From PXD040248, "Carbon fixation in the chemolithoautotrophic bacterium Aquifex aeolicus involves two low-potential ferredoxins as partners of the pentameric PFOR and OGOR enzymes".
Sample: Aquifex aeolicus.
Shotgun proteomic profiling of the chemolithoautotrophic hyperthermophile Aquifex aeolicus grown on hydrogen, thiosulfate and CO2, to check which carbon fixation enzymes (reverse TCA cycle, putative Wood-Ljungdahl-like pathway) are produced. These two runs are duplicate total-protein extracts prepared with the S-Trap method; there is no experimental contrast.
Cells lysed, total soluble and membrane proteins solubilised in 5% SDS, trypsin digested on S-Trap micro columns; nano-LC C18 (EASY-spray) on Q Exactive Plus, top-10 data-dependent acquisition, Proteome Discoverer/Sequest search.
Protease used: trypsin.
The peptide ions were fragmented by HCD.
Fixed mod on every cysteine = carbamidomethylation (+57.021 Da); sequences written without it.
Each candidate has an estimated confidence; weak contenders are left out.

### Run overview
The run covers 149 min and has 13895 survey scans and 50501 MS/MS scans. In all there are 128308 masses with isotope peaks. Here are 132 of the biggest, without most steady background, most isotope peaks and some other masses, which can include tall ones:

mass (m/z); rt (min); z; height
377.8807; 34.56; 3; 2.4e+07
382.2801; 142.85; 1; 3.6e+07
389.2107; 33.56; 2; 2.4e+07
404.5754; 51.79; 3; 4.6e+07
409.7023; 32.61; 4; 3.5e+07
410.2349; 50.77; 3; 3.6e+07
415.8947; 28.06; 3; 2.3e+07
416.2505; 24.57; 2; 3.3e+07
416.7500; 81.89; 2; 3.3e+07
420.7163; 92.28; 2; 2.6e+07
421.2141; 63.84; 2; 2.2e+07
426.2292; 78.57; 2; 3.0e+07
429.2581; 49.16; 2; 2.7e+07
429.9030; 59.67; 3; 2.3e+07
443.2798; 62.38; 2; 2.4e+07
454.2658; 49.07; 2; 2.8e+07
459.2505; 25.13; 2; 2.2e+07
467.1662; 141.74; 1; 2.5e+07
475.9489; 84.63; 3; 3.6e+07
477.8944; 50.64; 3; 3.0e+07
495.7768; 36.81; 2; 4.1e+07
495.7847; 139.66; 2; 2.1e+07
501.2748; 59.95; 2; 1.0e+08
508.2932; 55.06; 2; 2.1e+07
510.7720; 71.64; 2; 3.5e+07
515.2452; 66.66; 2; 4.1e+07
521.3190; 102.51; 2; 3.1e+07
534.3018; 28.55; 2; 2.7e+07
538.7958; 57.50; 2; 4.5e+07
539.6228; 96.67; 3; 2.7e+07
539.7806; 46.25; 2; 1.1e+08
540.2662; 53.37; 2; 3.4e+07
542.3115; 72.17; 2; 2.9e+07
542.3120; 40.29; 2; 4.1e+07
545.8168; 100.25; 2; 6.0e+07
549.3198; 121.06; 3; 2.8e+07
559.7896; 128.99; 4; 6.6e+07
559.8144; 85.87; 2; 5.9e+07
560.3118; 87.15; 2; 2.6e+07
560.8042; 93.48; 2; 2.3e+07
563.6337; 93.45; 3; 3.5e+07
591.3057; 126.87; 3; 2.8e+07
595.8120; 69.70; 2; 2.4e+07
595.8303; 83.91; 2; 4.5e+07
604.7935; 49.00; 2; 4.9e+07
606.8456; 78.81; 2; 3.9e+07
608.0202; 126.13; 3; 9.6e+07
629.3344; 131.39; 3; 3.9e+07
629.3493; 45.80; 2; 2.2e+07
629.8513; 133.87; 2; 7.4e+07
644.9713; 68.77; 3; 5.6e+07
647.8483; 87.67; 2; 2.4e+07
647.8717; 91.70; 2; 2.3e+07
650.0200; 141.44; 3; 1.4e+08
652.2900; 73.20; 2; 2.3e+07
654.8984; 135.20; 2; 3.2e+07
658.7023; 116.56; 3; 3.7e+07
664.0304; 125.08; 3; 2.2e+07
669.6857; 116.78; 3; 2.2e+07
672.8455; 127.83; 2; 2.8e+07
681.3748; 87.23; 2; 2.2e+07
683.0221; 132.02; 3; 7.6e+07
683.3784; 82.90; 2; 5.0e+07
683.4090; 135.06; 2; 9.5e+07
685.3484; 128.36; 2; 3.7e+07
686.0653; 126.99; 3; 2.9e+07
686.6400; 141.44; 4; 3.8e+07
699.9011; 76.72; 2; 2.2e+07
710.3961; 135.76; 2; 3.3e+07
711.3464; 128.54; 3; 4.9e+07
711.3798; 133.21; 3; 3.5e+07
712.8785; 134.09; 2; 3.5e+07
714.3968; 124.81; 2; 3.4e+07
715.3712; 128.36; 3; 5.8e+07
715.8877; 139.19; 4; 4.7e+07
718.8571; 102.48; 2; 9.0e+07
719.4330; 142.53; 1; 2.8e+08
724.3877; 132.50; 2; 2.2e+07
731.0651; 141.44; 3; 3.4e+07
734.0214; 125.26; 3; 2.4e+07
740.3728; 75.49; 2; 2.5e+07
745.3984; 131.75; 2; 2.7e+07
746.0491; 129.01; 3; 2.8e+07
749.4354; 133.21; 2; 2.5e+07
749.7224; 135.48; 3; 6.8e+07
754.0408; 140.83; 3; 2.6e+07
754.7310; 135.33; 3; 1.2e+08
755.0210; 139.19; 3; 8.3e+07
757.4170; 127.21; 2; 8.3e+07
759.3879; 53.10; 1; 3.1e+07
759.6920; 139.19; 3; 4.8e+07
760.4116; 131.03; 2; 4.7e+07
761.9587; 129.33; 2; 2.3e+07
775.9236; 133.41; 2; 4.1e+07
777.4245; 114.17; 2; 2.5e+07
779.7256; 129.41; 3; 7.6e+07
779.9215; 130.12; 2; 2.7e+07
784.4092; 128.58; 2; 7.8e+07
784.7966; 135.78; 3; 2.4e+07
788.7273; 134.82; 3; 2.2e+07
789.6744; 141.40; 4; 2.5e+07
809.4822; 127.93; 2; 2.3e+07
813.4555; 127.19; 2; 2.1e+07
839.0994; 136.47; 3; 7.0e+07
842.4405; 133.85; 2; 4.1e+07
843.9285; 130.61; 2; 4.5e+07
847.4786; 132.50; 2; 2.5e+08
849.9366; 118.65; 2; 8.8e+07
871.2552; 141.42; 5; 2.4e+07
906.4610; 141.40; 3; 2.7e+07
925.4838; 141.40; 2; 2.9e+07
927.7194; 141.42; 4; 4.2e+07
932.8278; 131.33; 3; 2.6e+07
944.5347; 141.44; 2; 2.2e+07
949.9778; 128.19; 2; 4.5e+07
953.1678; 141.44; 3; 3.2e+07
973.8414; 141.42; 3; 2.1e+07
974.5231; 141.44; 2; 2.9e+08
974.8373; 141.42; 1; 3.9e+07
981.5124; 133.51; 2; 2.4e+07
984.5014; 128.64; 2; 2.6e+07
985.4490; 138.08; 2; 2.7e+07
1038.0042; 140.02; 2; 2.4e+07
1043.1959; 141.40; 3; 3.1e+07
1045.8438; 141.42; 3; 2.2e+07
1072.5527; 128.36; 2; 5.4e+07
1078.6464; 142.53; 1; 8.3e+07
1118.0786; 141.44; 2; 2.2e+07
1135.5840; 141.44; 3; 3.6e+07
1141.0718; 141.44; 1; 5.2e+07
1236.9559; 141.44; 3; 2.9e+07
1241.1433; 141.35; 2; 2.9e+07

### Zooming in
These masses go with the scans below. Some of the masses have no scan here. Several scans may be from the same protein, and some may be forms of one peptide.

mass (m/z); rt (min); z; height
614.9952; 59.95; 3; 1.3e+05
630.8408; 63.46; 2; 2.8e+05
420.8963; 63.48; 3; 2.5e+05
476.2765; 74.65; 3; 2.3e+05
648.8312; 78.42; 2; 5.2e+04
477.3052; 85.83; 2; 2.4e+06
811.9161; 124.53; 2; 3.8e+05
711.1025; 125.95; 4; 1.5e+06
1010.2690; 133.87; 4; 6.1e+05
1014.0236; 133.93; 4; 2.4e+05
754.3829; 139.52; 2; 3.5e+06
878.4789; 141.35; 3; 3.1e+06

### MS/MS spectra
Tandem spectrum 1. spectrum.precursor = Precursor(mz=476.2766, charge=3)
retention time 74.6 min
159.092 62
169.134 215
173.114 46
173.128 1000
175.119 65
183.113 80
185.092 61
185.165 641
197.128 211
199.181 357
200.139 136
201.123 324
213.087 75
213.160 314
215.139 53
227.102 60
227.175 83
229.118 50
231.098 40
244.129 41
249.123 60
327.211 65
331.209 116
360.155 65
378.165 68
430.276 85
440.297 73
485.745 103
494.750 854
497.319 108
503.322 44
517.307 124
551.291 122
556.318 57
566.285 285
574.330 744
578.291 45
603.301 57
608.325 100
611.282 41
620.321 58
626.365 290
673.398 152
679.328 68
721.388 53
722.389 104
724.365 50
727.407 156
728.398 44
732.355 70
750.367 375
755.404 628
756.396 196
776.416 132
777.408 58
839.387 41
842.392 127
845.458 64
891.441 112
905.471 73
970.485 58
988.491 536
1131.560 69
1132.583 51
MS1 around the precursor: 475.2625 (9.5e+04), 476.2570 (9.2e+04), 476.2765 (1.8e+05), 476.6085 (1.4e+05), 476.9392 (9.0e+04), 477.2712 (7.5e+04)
Leading candidate: IVIIPDGVKETDK (99%)
Source protein: Glutamate synthase [NADPH] large chain (gltB, O67512)
Matched peaks: y5 at 620.321 | y7 +GV at 776.416 | y8 +D at 891.441 | y9 +P at 988.491 | y9 2+ at 494.750 | y10 2+ +I at 551.291 | b2 +IV at 213.160 | y2-H2O at 244.129 | y5-NH3 at 603.301 | y9-H2O at 970.485 | y9-H2O 2+ at 485.745 | b11-H2O 2+ at 574.330 | a2 at 185.165

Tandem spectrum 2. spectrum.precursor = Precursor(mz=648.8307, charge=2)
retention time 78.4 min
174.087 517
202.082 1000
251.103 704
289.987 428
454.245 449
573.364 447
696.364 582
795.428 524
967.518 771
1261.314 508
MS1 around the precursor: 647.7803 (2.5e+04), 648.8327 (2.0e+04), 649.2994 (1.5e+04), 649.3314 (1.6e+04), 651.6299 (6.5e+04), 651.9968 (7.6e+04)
Leading candidate: NSGATAVIEGAGLH (90%)
Source protein: Glutamate synthase [NADPH] large chain (gltB, O67512)
Matched peaks: y5 at 454.245 | y7 +IE at 696.364 | y8 +V at 795.428 | y10 +TA at 967.518 | b2 +NS at 202.082 | a2 at 174.087

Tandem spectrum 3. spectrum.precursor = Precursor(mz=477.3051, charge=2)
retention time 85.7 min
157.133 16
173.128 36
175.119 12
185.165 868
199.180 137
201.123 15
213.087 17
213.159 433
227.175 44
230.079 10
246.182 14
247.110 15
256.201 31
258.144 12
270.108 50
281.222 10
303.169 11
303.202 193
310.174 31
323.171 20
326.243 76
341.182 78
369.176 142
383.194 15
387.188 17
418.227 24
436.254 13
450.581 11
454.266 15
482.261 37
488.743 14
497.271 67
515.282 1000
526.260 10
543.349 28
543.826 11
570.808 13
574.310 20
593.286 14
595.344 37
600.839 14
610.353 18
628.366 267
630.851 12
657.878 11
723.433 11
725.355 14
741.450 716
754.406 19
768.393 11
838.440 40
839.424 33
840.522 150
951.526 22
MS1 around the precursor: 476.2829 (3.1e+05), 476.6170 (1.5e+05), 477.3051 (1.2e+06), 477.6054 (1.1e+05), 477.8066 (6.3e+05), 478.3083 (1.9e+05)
Compared with scan 1, the neutral mass is about 473.21 Da lighter. Recurring here: that scan's b2. Moved by the same mass, divided by the ion's charge: that scan's y7 to 303.202 (y3 here), y8 to 418.227 (y4 here), y9 to 515.282 (y5 here), y9 2+ to 258.144 (y5 2+ here).
Leading candidate: IVIIPDGVK (99%)
Source protein: Glutamate synthase [NADPH] large chain (gltB, O67512)
Matched peaks: y2 +VK at 246.182 | y3 +G at 303.202 | y4 +D at 418.227 | y5 +P at 515.282 | y5 2+ at 258.144 | y6 +I at 628.366 | y7 +I at 741.450 | y8 +V at 840.522 | b2 +IV at 213.159 | b3 +I at 326.243 | y5-H2O at 497.271 | y6-H2O at 610.353 | y7-H2O at 723.433 | a2 at 185.165 | II-CO internal at 199.180 | PD internal at 213.087 | II internal at 227.175 | PDG internal at 270.108 | PDGV internal at 369.176 | IPDG internal at 383.194

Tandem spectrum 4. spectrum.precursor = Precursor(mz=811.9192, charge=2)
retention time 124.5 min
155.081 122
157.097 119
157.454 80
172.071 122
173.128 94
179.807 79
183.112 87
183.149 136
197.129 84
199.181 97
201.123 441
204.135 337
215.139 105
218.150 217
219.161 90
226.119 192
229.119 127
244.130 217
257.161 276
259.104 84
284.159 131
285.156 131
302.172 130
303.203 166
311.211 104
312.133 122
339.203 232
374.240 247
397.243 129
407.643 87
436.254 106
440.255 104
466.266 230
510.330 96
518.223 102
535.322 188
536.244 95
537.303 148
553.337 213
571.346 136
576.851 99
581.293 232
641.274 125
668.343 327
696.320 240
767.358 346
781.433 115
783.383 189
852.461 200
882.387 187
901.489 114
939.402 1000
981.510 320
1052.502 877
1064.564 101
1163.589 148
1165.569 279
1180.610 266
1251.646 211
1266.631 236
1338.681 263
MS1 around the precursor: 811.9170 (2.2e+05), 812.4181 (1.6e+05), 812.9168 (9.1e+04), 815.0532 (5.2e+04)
Leading candidate: GVSLTLIGDAN(+0.98)DYVGK (99%)
Source protein: Glutamate synthase [NADPH] large chain (gltB, O67512)
Matched peaks: y2 +GK at 204.135 | y3 +V at 303.203 | y4 +Y at 466.266 | y5 +D at 581.293 | y6 +N(+0.98) at 696.320 | y7 +A at 767.358 | y8 +D at 882.387 | y9 +G at 939.402 | y10 +I at 1052.502 | y11 +L at 1165.569 | y12 +T at 1266.631 | b2 +GV at 157.097 | b3 +S at 244.130 | b6 +LTL at 571.346 | b3-H2O at 226.119 | b4-H2O at 339.203 | b5-H2O at 440.255 | b6-H2O at 553.337 | SL-CO internal at 173.128 | SL-H2O internal at 183.112 | LT-H2O internal at 197.129 | SL internal at 201.123 | LT internal at 215.139 | SLT-H2O internal at 284.159 | SLT internal at 302.172

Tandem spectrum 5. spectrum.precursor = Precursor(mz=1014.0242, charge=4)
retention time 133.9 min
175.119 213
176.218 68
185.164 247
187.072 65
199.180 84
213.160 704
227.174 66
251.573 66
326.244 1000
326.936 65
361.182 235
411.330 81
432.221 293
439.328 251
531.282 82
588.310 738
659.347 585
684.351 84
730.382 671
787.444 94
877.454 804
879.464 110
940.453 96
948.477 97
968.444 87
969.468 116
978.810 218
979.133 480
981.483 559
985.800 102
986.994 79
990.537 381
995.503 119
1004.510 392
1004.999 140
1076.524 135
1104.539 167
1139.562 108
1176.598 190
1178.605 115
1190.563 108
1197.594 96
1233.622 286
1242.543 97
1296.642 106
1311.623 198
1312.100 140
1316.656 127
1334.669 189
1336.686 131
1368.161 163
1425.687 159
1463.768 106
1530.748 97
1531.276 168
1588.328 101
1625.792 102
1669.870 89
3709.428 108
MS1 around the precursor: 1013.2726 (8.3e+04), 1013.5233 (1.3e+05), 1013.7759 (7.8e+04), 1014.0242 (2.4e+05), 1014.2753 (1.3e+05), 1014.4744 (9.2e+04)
Leading candidate: IVIIPDGVKETDKNVIM(+15.99)GNTCLYGATGGELFAAGVAGER as its M+1 isotope (80%); alternatively another sequence or form (20%)
Source protein: Glutamate synthase [NADPH] large chain (gltB, O67512), if the peptide is right
Matched peaks: y1 +R at 175.119 | y3 +GE at 361.182 | y4 +A at 432.221 | y6 +GV at 588.310 | y7 +A at 659.347 | y8 +A at 730.382 | y9 +F at 877.454 | y10 +L at 990.537 | y12 +GE at 1176.598 | y13 +G at 1233.622 | y14 +T at 1334.669 | y17 +YGA at 1625.792 | b2 +IV at 213.160 | b3 +I at 326.244 | b4 +I at 439.328 | y14-H2O at 1316.656 | a2 at 185.164 | a4 at 411.330 | GE internal at 187.072 | II-CO internal at 199.180 | II internal at 227.174

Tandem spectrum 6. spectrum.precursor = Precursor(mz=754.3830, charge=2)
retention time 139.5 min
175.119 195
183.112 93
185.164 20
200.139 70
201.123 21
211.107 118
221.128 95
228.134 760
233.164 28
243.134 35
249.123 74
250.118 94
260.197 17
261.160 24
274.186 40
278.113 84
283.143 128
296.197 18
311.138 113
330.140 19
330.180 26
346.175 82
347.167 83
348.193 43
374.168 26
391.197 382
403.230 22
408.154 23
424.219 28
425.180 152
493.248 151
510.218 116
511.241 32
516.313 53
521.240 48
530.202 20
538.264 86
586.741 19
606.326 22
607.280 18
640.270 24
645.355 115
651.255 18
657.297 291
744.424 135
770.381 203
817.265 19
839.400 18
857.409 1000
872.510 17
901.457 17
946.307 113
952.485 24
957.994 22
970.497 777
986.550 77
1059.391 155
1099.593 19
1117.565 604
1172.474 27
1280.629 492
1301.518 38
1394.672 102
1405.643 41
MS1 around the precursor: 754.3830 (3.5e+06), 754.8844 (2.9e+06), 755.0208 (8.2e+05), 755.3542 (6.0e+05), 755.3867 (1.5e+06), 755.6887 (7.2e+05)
Leading candidate: INYFISLFYGDR (99%)
Source protein: Glutamate synthase [NADPH] large chain (gltB, O67512)
Matched peaks: y1 +R at 175.119 | y3 +GD at 347.167 | y5 +FY at 657.297 | y6 +L at 770.381 | y7 +S at 857.409 | y8 +I at 970.497 | y9 +F at 1117.565 | y10 +Y at 1280.629 | y11 +N at 1394.672 | b2 +IN at 228.134 | b3 +Y at 391.197 | b4 +F at 538.264 | y3-NH3 at 330.140 | y5-NH3 at 640.270 | y7-H2O at 839.400 | y8-H2O at 952.485 | b2-NH3 at 211.107 | b3-NH3 at 374.168 | b4-NH3 at 521.240 | a2 at 200.139 | IS-H2O internal at 183.112 | IS internal at 201.123 | FI-CO internal at 233.164 | NY-CO internal at 250.118 | FI internal at 261.160 | NY internal at 278.113 | YF-CO internal at 283.143 | YF internal at 311.138 | FIS-H2O internal at 330.180 | FIS internal at 348.193 | YFI internal at 424.219 | NYF internal at 425.180

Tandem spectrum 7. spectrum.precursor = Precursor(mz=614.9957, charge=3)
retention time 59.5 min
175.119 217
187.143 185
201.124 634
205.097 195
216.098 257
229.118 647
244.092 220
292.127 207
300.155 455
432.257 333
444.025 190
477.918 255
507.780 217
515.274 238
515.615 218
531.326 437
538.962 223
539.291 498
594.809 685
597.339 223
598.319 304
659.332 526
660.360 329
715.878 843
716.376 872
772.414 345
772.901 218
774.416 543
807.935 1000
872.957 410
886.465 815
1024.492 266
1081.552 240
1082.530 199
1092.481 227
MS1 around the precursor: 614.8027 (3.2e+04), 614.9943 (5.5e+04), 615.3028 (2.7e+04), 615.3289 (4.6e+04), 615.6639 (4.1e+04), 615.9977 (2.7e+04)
Leading candidate: VEALLEKYPENEPRR (90%)
Source protein: Glutamate synthase [NADPH] large chain (gltB, O67512)
Matched peaks: y1 +R at 175.119 | y9 2+ at 594.809 | y10 2+ +E at 659.332 | y11 2+ +L at 715.878 | y12 2+ +L at 772.414 | y13 2+ +A at 807.935 | y13 3+ at 538.962 | b2 +VE at 229.118 | b3 +A at 300.155 | a2 at 201.124 | y11 2+ isotope at 716.376

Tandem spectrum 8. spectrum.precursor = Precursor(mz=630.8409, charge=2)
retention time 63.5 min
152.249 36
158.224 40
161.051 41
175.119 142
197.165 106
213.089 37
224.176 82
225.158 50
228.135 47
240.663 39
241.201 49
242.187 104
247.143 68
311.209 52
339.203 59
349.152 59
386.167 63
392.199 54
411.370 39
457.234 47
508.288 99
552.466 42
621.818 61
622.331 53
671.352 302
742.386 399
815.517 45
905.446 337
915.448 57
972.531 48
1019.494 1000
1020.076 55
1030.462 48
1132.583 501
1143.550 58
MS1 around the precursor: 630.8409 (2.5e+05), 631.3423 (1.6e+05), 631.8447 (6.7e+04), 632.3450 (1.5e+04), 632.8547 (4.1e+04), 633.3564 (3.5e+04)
Leading candidate: KLNYAYVYAR (99%)
Source protein: Glutamate synthase [NADPH] large chain (gltB, O67512)
Matched peaks: y1 +R at 175.119 | y4 +VYA at 508.288 | y5 +Y at 671.352 | y6 +A at 742.386 | y7 +Y at 905.446 | y8 +N at 1019.494 | y9 +L at 1132.583 | b2 +KL at 242.187 | b2-H2O at 224.176 | b2-NH3 at 225.158 | b3-NH3 at 339.203 | p-NH3 2+ at 622.331 | LN internal at 228.135 | NYA internal at 349.152

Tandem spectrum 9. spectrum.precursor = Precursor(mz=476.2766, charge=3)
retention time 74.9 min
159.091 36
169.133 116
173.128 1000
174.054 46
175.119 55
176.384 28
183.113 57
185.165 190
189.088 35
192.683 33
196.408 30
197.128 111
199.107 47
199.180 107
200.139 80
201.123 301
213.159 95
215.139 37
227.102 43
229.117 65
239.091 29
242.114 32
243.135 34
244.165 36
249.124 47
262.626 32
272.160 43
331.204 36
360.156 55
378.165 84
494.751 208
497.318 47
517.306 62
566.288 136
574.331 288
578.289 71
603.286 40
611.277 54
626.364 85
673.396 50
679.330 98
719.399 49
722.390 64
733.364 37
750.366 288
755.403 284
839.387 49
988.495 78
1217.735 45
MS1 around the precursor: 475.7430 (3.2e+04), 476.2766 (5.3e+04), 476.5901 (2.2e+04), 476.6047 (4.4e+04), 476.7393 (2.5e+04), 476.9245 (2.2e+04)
Same precursor as scan 1 and at about the same time. Recurring here: that scan's b2, y9 and y9 2+.
Leading candidate: IVIIPDGVKETDK (90%)
Source protein: Glutamate synthase [NADPH] large chain (gltB, O67512)
Matched peaks: y6 at 719.399 | y9 +PDG at 988.495 | y9 2+ at 494.751 | b2 +IV at 213.159 | y5-NH3 at 603.286 | b11-H2O 2+ at 574.331 | a2 at 185.165

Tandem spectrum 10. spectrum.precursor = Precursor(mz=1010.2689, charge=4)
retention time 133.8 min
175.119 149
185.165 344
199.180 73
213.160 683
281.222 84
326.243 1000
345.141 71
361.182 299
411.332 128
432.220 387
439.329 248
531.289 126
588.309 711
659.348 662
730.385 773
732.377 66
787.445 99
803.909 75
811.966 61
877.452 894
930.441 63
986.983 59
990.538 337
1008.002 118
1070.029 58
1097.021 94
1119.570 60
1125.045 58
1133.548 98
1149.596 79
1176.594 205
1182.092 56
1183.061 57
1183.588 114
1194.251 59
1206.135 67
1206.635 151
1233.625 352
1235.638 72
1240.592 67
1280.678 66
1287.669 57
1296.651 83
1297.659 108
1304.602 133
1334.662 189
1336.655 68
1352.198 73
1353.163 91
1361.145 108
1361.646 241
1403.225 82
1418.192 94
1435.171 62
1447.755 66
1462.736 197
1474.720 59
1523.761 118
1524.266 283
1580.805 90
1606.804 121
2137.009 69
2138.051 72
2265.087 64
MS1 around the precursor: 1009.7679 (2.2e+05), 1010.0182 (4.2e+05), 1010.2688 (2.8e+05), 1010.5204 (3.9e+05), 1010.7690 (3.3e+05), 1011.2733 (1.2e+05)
Leading candidate: IVIIPDGVKETDKNVIMGNTCLYGATGGELFAAGVAGER as its M+2 isotope (95%)
Source protein: Glutamate synthase [NADPH] large chain (gltB, O67512)
Matched peaks: y1 +R at 175.119 | y3 +GE at 361.182 | y4 +A at 432.220 | y5 +V at 531.289 | y6 +G at 588.309 | y7 +A at 659.348 | y8 +A at 730.385 | y9 +F at 877.452 | y10 +L at 990.538 | y11 +E at 1119.570 | y12 +G at 1176.594 | y13 +G at 1233.625 | y14 +T at 1334.662 | y16 +GA at 1462.736 | b2 +IV at 213.160 | b3 +I at 326.243 | b4 +I at 439.329 | b21 2+ at 1149.596 | b22 2+ +L at 1206.135 | b23 2+ +Y at 1287.669 | b29 2+ at 1523.761 | a2 at 185.165 | a4 at 411.332 | TGGE internal at 345.141 | b22 2+ isotope at 1206.635 | b29 2+ isotope at 1524.266

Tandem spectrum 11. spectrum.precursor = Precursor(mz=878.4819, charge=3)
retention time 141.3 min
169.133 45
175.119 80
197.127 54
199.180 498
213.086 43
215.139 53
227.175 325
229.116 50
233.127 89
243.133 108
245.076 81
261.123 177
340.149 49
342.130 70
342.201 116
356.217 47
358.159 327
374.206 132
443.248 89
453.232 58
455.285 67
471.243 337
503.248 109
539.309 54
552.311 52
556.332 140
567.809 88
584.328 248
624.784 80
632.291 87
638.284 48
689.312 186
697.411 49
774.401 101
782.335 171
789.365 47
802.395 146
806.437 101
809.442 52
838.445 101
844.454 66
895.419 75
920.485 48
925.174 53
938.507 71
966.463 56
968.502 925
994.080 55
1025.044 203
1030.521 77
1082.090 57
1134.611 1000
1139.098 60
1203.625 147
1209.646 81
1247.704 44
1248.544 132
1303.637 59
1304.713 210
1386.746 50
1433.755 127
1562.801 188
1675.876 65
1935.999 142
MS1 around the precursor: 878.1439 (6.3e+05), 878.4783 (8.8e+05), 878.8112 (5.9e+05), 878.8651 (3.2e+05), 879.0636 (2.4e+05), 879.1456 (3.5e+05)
Leading candidate: ILEDLLPYIEEGIPVEKEYTIR as its M+1 isotope (90%)
Source protein: Glutamate synthase [NADPH] large chain (gltB, O67512)
Matched peaks: y1 +R at 175.119 | y4 +YTI at 552.311 | y6 +KE at 809.442 | y9 +PVE at 1134.611 | y9 2+ at 567.809 | y10 +I at 1247.704 | y11 +G at 1304.713 | y12 +E at 1433.755 | y13 +E at 1562.801 | y14 +I at 1675.876 | y14 2+ at 838.445 | y16 +PY at 1935.999 | y16 2+ at 968.502 | y17 2+ +L at 1025.044 | y19 2+ +DL at 1139.098 | y20 2+ +E at 1203.625 | b2 +IL at 227.175 | b3 +E at 356.217 | b4 +D at 471.243 | b5 +L at 584.328 | b6 +L at 697.411 | y7-H2O at 920.485 | b4-H2O at 453.232 | a2 at 199.180 | a4 at 443.248 | a5 at 556.332 | PV-CO internal at 169.133 | PV internal at 197.127 | TI internal at 215.139 | DL internal at 229.116 | PY-CO internal at 233.127 | LE internal at 243.133 | ED internal at 245.076 | PY internal at 261.123 | LED-H2O internal at 340.149 | DLL internal at 342.201 | LED internal at 358.159 | LPY internal at 374.206 | PYIE internal at 503.248 | PYIEE internal at 632.291 | PYIEEG internal at 689.312

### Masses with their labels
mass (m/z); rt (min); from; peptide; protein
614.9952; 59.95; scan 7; VEALLEKYPENEPRR; gltB
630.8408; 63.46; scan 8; KLNYAYVYAR; gltB
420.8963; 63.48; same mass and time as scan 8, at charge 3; KLNYAYVYAR; gltB
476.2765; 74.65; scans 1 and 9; IVIIPDGVKETDK; gltB
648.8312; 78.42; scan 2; NSGATAVIEGAGLH; gltB
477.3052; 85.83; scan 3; IVIIPDGVK; gltB
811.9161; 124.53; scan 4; GVSLTLIGDAN(+0.98)DYVGK; gltB
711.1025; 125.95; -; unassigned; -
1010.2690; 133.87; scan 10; IVIIPDGVKETDKNVIMGNTCLYGATGGELFAAGVAGER as its M+2 isotope; gltB
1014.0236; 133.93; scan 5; IVIIPDGVKETDKNVIM(+15.99)GNTCLYGATGGELFAAGVAGER as its M+1 isotope (uncertain); gltB, if the peptide is right
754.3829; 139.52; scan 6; INYFISLFYGDR; gltB
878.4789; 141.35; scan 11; ILEDLLPYIEEGIPVEKEYTIR as its M+1 isotope; gltB

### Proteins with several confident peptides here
- Scans 1, 2, 3, 4, 6, 7, 8, 9, 10 and 11: 9 peptides of Glutamate synthase [NADPH] large chain (gltB, O67512). These scans cover residues 1199-1213, 1230-1251, 1261-1272, 1298-1313, 1320-1358, 1363-1376 and 1415-1424 of its 1493 residues. Scan 5 may belong here too.